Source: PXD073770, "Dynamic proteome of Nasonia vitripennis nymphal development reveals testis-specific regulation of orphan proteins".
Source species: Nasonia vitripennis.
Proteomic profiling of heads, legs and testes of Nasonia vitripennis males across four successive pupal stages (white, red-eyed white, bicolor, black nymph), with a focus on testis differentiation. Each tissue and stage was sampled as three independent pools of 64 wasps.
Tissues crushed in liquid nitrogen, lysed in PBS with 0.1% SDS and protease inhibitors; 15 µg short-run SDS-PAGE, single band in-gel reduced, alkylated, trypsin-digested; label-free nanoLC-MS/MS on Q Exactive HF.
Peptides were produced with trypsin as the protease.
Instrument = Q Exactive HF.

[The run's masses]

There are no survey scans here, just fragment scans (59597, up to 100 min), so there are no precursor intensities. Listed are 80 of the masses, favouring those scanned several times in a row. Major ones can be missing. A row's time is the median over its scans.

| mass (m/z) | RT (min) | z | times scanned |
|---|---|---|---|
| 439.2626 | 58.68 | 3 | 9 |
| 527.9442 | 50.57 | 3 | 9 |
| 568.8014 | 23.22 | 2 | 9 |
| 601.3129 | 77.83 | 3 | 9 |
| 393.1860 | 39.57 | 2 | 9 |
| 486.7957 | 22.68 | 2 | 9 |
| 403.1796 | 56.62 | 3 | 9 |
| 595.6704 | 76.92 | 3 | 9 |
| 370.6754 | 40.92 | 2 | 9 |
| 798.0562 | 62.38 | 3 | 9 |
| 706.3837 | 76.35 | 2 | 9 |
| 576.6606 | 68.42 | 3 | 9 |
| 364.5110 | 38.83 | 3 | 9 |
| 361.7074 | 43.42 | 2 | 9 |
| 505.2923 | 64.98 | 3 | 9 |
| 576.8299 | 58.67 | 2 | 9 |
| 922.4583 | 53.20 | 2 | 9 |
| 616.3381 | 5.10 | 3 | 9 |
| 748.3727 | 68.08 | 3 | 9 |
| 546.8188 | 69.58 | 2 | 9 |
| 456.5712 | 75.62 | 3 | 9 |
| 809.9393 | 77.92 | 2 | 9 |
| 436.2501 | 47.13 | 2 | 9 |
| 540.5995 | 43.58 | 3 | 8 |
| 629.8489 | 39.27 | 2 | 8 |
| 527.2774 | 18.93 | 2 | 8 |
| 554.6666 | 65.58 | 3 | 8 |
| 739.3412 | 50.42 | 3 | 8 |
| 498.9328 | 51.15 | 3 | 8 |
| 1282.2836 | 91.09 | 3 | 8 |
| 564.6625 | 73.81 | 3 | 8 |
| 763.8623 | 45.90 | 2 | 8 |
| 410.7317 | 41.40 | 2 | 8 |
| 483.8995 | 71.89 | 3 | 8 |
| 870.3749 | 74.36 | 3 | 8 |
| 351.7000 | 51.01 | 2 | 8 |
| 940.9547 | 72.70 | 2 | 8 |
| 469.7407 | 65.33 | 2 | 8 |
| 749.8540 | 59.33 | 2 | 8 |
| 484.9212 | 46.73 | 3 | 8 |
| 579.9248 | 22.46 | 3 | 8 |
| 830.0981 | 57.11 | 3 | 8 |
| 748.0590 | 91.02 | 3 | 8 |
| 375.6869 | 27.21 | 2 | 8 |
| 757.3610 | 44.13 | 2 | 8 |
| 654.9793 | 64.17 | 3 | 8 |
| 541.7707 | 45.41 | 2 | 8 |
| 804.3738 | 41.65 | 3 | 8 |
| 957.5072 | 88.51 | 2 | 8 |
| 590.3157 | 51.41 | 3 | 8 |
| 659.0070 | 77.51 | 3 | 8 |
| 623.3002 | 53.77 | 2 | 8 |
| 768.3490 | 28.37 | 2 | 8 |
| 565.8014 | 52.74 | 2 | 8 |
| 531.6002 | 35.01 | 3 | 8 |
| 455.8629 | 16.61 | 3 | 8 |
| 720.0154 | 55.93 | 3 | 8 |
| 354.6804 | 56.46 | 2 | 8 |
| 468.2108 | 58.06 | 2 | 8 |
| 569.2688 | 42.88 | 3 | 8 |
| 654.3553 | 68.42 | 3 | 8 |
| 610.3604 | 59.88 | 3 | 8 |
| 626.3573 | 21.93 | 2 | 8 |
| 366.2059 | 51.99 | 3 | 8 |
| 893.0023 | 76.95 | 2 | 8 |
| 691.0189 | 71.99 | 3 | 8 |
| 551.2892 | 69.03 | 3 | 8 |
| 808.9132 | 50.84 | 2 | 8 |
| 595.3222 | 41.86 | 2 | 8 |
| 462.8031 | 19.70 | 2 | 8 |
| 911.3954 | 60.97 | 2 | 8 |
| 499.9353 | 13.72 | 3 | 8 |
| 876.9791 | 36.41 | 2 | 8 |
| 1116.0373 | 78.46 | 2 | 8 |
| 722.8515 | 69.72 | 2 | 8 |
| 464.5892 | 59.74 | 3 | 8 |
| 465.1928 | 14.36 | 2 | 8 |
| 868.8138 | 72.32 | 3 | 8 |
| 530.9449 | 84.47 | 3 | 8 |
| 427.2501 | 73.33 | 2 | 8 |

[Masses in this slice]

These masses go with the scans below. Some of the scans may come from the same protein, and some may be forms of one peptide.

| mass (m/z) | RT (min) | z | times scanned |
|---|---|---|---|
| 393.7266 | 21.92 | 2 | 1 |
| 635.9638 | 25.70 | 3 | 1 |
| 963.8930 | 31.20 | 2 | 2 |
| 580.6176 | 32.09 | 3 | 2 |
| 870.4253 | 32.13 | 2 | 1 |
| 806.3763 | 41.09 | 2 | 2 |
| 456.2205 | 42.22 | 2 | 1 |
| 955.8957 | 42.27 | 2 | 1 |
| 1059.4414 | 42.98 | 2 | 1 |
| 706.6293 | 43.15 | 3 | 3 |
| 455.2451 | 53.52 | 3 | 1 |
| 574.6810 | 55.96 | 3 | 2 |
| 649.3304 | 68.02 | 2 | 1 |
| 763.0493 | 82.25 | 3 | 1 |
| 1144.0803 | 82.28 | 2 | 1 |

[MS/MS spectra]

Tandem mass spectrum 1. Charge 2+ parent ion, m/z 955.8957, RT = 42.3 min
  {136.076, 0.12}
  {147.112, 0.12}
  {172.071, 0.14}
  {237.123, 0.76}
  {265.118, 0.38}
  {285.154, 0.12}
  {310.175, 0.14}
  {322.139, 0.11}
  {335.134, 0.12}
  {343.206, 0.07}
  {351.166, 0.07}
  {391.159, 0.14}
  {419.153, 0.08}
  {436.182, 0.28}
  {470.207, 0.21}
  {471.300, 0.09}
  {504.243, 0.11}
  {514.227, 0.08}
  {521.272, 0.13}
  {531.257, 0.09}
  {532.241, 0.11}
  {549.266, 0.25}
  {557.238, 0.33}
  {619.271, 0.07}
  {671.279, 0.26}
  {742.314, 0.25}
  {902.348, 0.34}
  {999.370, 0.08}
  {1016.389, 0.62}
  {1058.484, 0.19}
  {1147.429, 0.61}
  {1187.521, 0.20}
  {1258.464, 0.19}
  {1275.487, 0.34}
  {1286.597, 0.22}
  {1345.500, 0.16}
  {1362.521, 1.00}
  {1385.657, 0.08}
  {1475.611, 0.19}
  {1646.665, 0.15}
Call: TYGNLSQMNC[Carbamidomethyl]ANSC[Carbamidomethyl]YK
Est. probability: 0.99
Labelled peaks:
ion	m/z
y11	1362.52
a2	237.12
y8	1016.39
y9	1147.43
b2	265.12
y7	902.35
y10	1275.49
y4	557.24
b4	436.18
y5	671.28
b5	549.27
y6	742.31
y3	470.21
y10-NH3	1258.46
y12	1475.61
y11-NH3	1345.50
y14	1646.67
int GN	172.07
y2	310.18
a5	521.27
imm(Y)	136.08
y1	147.11
int GNL	285.15
int YGN	335.13
b5-NH3	532.24
b3	322.14
b5-H2O	531.26
y8-NH3	999.37
b4-NH3	419.15
b6-NH3	619.27

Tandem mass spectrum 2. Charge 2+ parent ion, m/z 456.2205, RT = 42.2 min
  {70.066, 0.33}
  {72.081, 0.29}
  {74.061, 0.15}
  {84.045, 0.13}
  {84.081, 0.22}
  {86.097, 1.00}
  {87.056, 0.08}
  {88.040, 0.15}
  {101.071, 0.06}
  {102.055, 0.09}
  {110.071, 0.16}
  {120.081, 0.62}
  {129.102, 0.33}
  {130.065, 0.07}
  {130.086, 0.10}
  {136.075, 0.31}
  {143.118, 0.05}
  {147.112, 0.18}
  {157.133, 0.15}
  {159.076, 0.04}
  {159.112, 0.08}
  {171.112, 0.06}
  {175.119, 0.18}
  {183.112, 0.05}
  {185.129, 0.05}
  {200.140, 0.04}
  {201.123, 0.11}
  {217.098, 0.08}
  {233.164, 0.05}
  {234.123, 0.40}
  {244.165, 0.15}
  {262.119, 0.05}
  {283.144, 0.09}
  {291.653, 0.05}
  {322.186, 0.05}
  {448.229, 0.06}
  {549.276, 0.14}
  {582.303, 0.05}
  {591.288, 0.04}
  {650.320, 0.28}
Call: NFTTSWR
Est. probability: 0.98
Labelled peaks:
ion	m/z
imm(F)	120.08
a2	234.12
y5	650.32
y1	175.12
imm(T)	74.06
y4	549.28
a1	87.06
y3	448.23
b2	262.12

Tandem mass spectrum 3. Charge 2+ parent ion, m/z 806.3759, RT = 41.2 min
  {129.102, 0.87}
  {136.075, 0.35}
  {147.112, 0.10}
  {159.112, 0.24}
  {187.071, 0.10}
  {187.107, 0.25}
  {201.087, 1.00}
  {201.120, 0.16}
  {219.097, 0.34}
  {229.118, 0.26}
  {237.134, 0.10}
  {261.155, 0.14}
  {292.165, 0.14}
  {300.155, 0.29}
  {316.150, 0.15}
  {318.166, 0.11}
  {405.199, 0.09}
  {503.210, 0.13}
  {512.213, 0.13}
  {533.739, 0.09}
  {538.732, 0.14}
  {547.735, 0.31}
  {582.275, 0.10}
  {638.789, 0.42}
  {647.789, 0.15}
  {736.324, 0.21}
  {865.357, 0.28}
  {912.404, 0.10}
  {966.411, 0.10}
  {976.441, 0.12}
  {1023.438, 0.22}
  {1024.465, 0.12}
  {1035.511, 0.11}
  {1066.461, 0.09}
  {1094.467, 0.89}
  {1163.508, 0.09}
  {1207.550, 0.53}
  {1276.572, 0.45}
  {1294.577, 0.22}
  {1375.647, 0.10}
Call: VHNGPC[Carbamidomethyl]AETGAISVEA
Est. probability: 0.99
Labelled peaks:
ion	m/z
y2-H2O	201.09
b11	1094.47
b12	1207.55
b13-H2O	1276.57
b13-H2O++	638.79
y2	219.10
b11++	547.74
y3-H2O	300.16
b8	865.36
int VE	229.12
int SV	187.11
int SV-CO	159.11
b10	1023.44
b13	1294.58
b7	736.32
int SVE	316.15
b13++	647.79
b11-H2O++	538.73
b10++	512.21
b10-H2O++	503.21
y3	318.17
b2	237.13
b9	966.41
b14-H2O	1375.65
y4	405.20

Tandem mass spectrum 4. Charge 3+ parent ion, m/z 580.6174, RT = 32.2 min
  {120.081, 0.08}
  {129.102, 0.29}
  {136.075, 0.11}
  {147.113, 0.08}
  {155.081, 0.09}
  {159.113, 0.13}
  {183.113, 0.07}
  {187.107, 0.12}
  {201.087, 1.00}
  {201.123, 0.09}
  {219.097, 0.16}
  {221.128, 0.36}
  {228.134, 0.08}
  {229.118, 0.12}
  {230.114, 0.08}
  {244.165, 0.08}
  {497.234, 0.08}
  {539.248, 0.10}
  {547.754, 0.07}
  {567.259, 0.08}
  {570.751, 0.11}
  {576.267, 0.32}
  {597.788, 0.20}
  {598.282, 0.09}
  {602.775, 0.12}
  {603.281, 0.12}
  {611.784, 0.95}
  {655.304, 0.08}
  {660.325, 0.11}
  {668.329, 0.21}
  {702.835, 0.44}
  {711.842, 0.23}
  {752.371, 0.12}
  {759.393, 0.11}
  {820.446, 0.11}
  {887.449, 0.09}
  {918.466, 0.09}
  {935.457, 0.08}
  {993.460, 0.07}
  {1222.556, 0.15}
Compared with scan 3, this peptide measures about 128.09 Da heavier. The peaks in common include that scan's y2. Moved by the same mass, divided by the ion's charge: that scan's b8 to 993.46 (b9 here), b10++ to 576.27 (b11++ here), b11 to 1222.56 (b12 here), b11++ to 611.78 (b12++ here), b13++ to 711.84 (b14++ here).
Call: KVHNGPC[Carbamidomethyl]AETGAISVEA
Est. probability: 0.90
Labelled peaks:
ion	m/z
y2-H2O	201.09
b12++	611.78
b14-H2O++	702.84
b11++	576.27
b14++	711.84
b13++	668.33
y2	219.10
b12	1222.56
int SV-CO	159.11
b12-H2O++ iso1	603.28
b15-H2O++	752.37
int VE	229.12
b12-H2O++	602.78
int SV	187.11
b10-NH3++	539.25
int GP	155.08
int IS	201.12
b9++	497.23
b11-H2O++	567.26
int TGA	230.11
b10++	547.75
b9	993.46
int IS-H2O	183.11

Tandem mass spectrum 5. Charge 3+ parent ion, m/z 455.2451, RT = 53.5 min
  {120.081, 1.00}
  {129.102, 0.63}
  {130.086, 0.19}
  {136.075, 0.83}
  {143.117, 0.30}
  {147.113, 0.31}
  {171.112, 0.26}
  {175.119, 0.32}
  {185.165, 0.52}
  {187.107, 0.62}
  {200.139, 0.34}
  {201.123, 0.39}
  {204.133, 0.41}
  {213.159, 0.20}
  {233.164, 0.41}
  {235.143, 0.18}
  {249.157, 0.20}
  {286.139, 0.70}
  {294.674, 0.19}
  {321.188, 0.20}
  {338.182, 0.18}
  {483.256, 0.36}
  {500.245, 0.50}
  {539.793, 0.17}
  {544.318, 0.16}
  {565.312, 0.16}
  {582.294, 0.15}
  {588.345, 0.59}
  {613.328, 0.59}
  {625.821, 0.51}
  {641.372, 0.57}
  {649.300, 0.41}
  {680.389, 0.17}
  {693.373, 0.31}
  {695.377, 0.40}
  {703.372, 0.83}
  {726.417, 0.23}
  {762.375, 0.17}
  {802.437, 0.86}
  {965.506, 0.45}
Call: IGDLYVDLRDGK
Est. probability: 0.99
Labelled peaks:
ion	m/z
y7	802.44
y6	703.37
imm(Y)	136.08
b3	286.14
y1-H2O	129.10
y2-NH3	187.11
y5	588.35
y11++	625.82
int DLRD	500.25
y8	965.51
y2	204.13
y8++	483.26
y1	147.11
a2	143.12
b2	171.11
y1-NH3	130.09
y5++	294.67
y9++	539.79

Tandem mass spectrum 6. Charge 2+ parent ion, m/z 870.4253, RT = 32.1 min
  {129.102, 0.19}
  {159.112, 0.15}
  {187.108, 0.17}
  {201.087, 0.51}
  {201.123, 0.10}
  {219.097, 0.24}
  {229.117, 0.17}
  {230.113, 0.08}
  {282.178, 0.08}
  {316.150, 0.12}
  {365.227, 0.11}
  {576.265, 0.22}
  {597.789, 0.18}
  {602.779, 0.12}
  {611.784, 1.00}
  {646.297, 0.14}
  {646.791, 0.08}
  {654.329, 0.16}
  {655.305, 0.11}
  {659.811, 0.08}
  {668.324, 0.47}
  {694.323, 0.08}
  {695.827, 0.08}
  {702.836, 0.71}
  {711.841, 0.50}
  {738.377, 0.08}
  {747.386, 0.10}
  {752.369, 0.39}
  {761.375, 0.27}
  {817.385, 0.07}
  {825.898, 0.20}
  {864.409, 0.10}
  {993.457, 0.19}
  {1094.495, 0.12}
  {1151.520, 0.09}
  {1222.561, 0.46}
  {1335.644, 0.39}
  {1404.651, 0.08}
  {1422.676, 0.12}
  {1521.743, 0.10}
The same neutral mass as scan 4, at another charge and at about the same time. Recurring here: scan 4's b9, b11++, b12, b12++, b13++, b14++ and y2.
Call: KVHNGPC[Carbamidomethyl]AETGAISVEA
Est. probability: 0.99
Labelled peaks:
ion	m/z
b12++	611.78
b14-H2O++	702.84
y2-H2O	201.09
b14++	711.84
b13++	668.32
b12	1222.56
b13	1335.64
b15-H2O++	752.37
b15++	761.38
y2	219.10
b11++	576.27
b16++	825.90
b9	993.46
int SV	187.11
int VE	229.12
int SV-CO	159.11
b12-H2O++	602.78
b10	1094.50
int SVE	316.15
b14	1422.68
b3	365.23
b8	864.41
int IS	201.12
y8	747.39
b15	1521.74
b11	1151.52
int TGA	230.11
b13-NH3++	659.81
b16-NH3++	817.39

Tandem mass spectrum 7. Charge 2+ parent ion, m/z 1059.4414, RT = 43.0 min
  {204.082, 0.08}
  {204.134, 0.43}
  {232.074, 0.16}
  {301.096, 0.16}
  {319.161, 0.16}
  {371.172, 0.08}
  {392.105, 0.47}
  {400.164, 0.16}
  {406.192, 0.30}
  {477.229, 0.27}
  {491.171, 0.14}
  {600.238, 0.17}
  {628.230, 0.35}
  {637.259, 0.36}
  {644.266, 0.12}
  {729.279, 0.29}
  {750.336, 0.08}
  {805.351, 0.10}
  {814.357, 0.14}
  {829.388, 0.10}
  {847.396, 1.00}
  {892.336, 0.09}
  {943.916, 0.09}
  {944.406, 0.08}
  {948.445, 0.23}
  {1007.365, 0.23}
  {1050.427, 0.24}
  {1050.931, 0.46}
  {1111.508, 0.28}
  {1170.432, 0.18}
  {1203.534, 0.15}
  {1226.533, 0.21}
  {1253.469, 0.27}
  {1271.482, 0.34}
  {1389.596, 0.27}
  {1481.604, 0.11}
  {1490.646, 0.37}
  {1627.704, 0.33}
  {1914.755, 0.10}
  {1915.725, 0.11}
Call: C[Carbamidomethyl]AC[Carbamidomethyl]VHTYDYTPLC[Carbamidomethyl]ASDGK
Est. probability: 0.99
Labelled peaks:
ion	m/z
y8	847.40
b3	392.11
p-NH3++	1050.93
y2	204.13
y13	1490.65
y6	637.26
b5	628.23
b10	1271.48
y14	1627.70
y4	406.19
b6	729.28
y10	1111.51
y12	1389.60
b10-H2O	1253.47
y5	477.23
p-H2O++	1050.43
b8	1007.37
y9	948.45
y11	1226.53
b9	1170.43
a5	600.24
b2	232.07
y3	319.16
y14++	814.36
b4	491.17
int PLC[Carbamidomethyl]ASD	644.27
b12	1481.60
y14-H2O++	805.35
y8-H2O	829.39
b16	1914.76
b7	892.34
a2	204.08
y7	750.34
int PLC[Carbamidomethyl]	371.17

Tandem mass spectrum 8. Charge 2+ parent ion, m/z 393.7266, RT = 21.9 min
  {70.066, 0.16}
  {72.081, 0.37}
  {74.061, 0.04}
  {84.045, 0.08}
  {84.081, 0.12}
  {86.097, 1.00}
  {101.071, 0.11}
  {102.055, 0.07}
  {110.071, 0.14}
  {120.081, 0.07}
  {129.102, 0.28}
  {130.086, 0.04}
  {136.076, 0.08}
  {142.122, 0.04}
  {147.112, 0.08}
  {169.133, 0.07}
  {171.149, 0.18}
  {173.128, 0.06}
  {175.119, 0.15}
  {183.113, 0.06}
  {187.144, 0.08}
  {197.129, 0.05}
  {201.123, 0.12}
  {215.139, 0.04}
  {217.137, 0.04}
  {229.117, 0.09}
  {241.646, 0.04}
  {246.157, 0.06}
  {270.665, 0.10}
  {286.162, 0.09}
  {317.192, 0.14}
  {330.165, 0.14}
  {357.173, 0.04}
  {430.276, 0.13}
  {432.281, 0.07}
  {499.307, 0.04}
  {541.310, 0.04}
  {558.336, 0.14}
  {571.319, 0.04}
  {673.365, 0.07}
Call: LDQLAAR
Est. probability: 0.99
Labelled peaks:
ion	m/z
imm(L/I)	86.10
y1	175.12
y3	317.19
y5	558.34
y4	430.28
a2	201.12
imm(Q)	101.07
b2	229.12
imm(Q-NH3)	84.05
y6	673.37
y2	246.16
y5-NH3	541.31
b3	357.17

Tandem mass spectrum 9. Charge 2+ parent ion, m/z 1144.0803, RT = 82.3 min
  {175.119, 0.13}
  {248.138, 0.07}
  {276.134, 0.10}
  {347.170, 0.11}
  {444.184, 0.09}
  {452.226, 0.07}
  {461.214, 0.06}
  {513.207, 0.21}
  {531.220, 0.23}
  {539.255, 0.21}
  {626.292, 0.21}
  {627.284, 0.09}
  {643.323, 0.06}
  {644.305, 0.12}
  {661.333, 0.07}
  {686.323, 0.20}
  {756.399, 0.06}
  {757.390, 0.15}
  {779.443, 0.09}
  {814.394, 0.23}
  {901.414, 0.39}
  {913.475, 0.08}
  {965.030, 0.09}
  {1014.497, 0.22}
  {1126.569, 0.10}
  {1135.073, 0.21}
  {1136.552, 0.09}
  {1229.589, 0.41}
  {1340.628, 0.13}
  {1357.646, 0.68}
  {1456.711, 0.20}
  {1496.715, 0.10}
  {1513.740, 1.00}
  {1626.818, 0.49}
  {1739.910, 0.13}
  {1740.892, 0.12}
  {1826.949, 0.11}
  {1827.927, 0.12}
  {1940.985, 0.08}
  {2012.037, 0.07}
Call: QFANSLLGVQSQLSQFSNYR
Est. probability: 0.99
Labelled peaks:
ion	m/z
y13	1513.74
y11	1357.65
y14	1626.82
y10	1229.59
y7	901.41
b5-NH3	531.22
y6	814.39
y8	1014.50
p-H2O++	1135.07
y4	539.26
y5	686.32
y12	1456.71
b7-NH3	757.39
y15	1739.91
y1	175.12
y11-NH3	1340.63
b6-NH3	644.31
y16	1826.95
b3	347.17
b2	276.13
y13-NH3	1496.72
b4-NH3	444.18
y17	1940.99
b9-NH3	913.48
y3	452.23
a2	248.14
y18	2012.04
b6	661.33
b4	461.21
b7-H2O	756.40
b6-H2O	643.32

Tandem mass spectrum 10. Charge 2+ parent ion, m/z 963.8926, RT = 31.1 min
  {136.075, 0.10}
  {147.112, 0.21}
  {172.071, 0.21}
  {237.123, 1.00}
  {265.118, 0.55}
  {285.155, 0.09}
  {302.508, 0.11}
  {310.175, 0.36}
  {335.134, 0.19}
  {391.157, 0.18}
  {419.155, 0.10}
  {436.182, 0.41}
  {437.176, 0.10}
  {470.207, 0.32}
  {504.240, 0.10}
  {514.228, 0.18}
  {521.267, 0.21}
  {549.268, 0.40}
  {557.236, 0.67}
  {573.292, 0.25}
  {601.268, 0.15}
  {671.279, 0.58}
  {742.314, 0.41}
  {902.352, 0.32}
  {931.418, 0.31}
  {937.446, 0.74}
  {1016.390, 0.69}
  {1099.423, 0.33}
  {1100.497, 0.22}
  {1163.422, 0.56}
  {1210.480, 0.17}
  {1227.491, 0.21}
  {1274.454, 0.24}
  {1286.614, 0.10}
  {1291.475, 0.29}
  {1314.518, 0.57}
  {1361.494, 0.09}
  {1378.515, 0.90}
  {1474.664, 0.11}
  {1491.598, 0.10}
Against scan 1, this peptide measures about 15.99 Da heavier. Shared peaks include that scan's y1, y2, y3, y4, y5, y6, y7 and y8. Shifted by that mass: scan 1's y9 to 1163.42, y10 to 1291.48, y11 to 1378.52, y12 to 1491.60.
Call: TYGNLSQM[Oxidation]NC[Carbamidomethyl]ANSC[Carbamidomethyl]YK
Est. probability: 0.99
Labelled peaks:
ion	m/z
a2	237.12
y11	1378.52
y8	1016.39
y4	557.24
y5	671.28
y11-CH4SO	1314.52
y9	1163.42
b2	265.12
b4	436.18
y6	742.31
b5	549.27
y2	310.18
y9-CH4SO	1099.42
y7	902.35
y3	470.21
y10	1291.48
y10-NH3	1274.45
y10-CH4SO	1227.49
y1	147.11
int GN	172.07
a5	521.27
int YGN	335.13
y12	1491.60
imm(Y)	136.08
b4-NH3	419.16
int GNL	285.16
y11-NH3	1361.49

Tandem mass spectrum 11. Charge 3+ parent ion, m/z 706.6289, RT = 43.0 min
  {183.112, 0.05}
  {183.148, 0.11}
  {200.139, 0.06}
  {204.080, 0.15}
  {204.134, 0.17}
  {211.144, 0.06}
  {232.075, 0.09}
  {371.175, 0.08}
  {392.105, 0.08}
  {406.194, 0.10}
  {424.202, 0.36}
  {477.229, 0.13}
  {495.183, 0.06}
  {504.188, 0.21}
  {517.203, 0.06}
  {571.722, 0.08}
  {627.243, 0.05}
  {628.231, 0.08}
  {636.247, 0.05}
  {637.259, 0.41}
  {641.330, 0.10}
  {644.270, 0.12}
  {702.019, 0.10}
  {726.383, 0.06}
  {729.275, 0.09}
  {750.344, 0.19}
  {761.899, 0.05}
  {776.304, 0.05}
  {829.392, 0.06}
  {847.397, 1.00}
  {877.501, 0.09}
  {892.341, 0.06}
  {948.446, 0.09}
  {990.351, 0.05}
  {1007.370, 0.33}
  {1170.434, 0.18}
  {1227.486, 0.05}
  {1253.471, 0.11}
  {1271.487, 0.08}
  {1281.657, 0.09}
The same neutral mass as scan 7, in a different charge state and at about the same time. The peaks in common include scan 7's b10, y2, y4, y5, y6, y7, y8 and y9.
Call: C[Carbamidomethyl]AC[Carbamidomethyl]VHTYDYTPLC[Carbamidomethyl]ASDGK
Est. probability: 0.99
Labelled peaks:
ion	m/z
y8	847.40
y6	637.26
y8++	424.20
b8	1007.37
b8++	504.19
y7	750.34
b9	1170.43
y2	204.13
a2	204.08
y5	477.23
int PLC[Carbamidomethyl]ASD	644.27
int PL-CO	183.15
b10-H2O	1253.47
y4	406.19
b2	232.08
y9	948.45
b6	729.28
b5	628.23
b3	392.11
b10	1271.49
int PLC[Carbamidomethyl]	371.18
int PL	211.14
y8-H2O	829.39
b7	892.34
int HTYD	517.20
b8-H2O++	495.18
b10-H2O++	627.24
b10++	636.25

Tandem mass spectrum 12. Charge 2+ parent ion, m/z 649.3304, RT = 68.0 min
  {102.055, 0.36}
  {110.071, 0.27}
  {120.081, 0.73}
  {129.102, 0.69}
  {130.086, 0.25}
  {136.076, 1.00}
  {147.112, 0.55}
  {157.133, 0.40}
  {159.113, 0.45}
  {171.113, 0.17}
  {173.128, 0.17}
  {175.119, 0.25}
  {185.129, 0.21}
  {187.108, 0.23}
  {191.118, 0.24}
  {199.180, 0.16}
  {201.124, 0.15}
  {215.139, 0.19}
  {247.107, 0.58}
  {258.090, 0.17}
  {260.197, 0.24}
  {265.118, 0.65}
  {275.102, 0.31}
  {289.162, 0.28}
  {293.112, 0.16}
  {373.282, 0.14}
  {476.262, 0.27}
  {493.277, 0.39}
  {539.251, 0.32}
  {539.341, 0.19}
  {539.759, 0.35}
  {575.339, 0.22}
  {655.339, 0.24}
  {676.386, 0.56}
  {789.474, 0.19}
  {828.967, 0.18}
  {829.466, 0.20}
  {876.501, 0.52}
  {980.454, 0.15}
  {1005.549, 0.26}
Call: EYESLTSDLLK
Est. probability: 0.99
Labelled peaks:
ion	m/z
imm(Y)	136.08
y1-H2O	129.10
a2	265.12
y6	676.39
y1	147.11
y8	876.50
a1	102.06
b2-H2O	275.10
y9	1005.55
y1-NH3	130.09
y2	260.20
y5	575.34
int LT	215.14
y7	789.47
int SL-CO	173.13
b2	293.11
int SL	201.12
y3	373.28

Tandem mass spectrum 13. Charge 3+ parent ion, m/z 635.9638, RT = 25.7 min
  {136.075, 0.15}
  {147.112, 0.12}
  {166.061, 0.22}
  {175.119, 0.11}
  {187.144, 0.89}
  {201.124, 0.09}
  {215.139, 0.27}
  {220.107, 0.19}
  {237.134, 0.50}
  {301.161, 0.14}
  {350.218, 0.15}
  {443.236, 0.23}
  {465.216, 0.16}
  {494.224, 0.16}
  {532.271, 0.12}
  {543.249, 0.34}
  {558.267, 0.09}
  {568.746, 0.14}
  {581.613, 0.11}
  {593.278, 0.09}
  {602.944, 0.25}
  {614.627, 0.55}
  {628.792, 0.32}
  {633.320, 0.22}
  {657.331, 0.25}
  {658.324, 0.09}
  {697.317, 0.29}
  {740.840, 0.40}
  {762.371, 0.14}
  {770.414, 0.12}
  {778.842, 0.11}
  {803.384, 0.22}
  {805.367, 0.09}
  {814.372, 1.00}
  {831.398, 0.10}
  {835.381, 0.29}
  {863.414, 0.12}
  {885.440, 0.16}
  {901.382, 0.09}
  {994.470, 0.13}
Call: VHLENM[Oxidation]GSHDIVDGNPR
Est. probability: 0.90
Labelled peaks:
ion	m/z
b2	237.13
y15++	835.38
y6	657.33
y16+++	602.94
y4	443.24
y15-CH4SO++	803.38
y8	885.44
b3	350.22
b10++	568.75
y7	770.41
y14++	778.84
y1	175.12
y5	558.27

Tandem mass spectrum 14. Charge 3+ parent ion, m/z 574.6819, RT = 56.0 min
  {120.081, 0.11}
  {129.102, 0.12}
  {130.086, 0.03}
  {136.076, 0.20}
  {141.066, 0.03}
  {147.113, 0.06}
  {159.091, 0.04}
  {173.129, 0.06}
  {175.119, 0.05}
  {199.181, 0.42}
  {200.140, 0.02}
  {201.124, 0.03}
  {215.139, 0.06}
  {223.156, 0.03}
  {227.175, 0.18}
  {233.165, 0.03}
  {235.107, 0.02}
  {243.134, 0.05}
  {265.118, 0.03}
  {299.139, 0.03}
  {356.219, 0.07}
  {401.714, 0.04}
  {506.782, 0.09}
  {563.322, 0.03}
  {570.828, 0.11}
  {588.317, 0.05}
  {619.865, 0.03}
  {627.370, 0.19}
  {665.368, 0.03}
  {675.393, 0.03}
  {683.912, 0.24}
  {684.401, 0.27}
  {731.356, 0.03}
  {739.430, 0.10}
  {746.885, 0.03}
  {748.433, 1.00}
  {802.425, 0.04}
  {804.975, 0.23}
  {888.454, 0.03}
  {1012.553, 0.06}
Call: LLEILSGERLPRPTK
Est. probability: 0.90
Labelled peaks:
ion	m/z
y13++	748.43
a2	199.18
y12++	683.91
y14++	804.98
y11++	627.37
b2	227.18
y1-H2O	129.10
y10++	570.83
y13-H2O++	739.43
b3	356.22
int LS-CO	173.13
int LE-CO	215.14
y1	147.11
int LE	243.13
y12-NH3++	675.39
y1-NH3	130.09
int LS	201.12

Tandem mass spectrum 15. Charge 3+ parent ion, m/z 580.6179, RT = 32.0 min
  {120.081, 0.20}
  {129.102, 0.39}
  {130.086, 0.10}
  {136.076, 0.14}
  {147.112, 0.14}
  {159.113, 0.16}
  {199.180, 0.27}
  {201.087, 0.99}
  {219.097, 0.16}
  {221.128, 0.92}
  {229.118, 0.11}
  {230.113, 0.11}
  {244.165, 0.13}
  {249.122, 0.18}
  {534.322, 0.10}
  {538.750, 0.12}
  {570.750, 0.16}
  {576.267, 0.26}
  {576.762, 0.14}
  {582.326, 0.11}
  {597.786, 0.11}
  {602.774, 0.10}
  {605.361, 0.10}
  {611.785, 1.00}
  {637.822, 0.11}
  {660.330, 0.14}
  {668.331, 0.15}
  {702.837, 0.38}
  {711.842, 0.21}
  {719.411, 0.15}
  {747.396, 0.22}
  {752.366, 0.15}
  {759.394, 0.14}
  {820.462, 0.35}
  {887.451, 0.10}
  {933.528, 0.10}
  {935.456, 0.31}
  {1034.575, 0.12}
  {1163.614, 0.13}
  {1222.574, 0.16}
The same precursor as scan 4 and at about the same time. The peaks in common include scan 4's b11++, b12, b12++, b13++, b14++ and y2.
Call: KVHNGPC[Carbamidomethyl]AETGAISVEA
Est. probability: 0.90
Labelled peaks:
ion	m/z
b12++	611.79
y2-H2O	201.09
b14-H2O++	702.84
b11++	576.27
y8	747.40
b14++	711.84
y2	219.10
b12	1222.57
b15-H2O++	752.37
b13++	668.33
b10-H2O++	538.75
int VE	229.12
int TGA	230.11
b12-H2O++	602.77

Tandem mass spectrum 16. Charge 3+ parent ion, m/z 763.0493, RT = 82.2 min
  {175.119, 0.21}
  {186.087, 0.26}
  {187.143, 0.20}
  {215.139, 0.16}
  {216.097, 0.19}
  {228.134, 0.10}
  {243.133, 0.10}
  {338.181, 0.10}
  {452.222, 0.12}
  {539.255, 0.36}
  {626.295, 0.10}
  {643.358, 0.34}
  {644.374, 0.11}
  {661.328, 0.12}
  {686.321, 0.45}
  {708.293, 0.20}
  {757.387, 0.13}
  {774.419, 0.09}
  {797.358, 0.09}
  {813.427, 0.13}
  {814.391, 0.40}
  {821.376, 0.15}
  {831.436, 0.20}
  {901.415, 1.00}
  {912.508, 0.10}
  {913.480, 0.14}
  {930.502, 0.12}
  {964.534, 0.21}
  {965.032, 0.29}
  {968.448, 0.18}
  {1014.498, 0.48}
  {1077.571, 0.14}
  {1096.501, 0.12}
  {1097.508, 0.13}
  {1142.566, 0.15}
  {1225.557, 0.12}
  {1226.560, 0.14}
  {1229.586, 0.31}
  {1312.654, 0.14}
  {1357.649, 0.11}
The same neutral mass as scan 9, at another charge and at about the same time. Recurring here: scan 9's y3, y4, y5, y6, y7, y8, y10 and y11.
Call: QFANSLLGVQSQLSQFSNYR
Est. probability: 0.90
Labelled peaks:
ion	m/z
y7	901.42
y8	1014.50
y5	686.32
y6	814.39
y4	539.26
y10	1229.59
int AN	186.09
y1	175.12
b8	831.44
int QS	216.10
y9	1142.57
b9-NH3	913.48
b8-H2O	813.43
b6	661.33
b9	930.50
y3	452.22
y11	1357.65
y2	338.18
int VQ	228.13
y6-NH3	797.36
b7	774.42

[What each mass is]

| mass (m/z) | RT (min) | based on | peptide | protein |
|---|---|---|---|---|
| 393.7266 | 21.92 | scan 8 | LDQLAAR | Spectrin beta chain (A0A7M7QK87) |
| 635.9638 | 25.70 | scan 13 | VHLENM[Oxidation]GSHDIVDGNPR | Spectrin beta chain (A0A7M7QK87) |
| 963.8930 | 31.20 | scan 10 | TYGNLSQM[Oxidation]NC[Carbamidomethyl]ANSC[Carbamidomethyl]YK | Kazal-like domain-containing protein (A0A7M7QMC3) |
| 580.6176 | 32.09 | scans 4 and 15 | KVHNGPC[Carbamidomethyl]AETGAISVEA | Kazal-like domain-containing protein (A0A7M7QMC3) |
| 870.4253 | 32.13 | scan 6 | KVHNGPC[Carbamidomethyl]AETGAISVEA | Kazal-like domain-containing protein (A0A7M7QMC3) |
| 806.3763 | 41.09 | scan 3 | VHNGPC[Carbamidomethyl]AETGAISVEA | Kazal-like domain-containing protein (A0A7M7QMC3) |
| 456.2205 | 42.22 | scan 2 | NFTTSWR | Spectrin beta chain (A0A7M7QK87) |
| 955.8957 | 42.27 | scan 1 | TYGNLSQMNC[Carbamidomethyl]ANSC[Carbamidomethyl]YK | Kazal-like domain-containing protein (A0A7M7QMC3) |
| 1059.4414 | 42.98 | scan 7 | C[Carbamidomethyl]AC[Carbamidomethyl]VHTYDYTPLC[Carbamidomethyl]ASDGK | Kazal-like domain-containing protein (A0A7M7QMC3) |
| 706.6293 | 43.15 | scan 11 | C[Carbamidomethyl]AC[Carbamidomethyl]VHTYDYTPLC[Carbamidomethyl]ASDGK | Kazal-like domain-containing protein (A0A7M7QMC3) |
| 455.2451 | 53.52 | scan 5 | IGDLYVDLRDGK | Spectrin beta chain (A0A7M7QK87) |
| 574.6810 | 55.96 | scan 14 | LLEILSGERLPRPTK | Spectrin beta chain (A0A7M7QK87) |
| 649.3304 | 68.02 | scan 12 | EYESLTSDLLK | Spectrin beta chain (A0A7M7QK87) |
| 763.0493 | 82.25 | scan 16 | QFANSLLGVQSQLSQFSNYR | Spectrin beta chain (A0A7M7QK87) |
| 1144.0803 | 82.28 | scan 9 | QFANSLLGVQSQLSQFSNYR | Spectrin beta chain (A0A7M7QK87) |

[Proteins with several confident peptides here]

- Scans 1, 3, 4, 6, 7, 10, 11 and 15: 4 peptides of Kazal-like domain-containing protein (A0A7M7QMC3). These scans cover residues 1187-1220 and 1225-1241 of its 1241 residues.
- Scans 2, 5, 8, 9, 12, 13, 14 and 16: 7 peptides of Spectrin beta chain (A0A7M7QK87). These scans cover residues 71-82, 87-101, 124-140, 193-199, 302-312, 325-344 and 416-422 of its 2313 residues.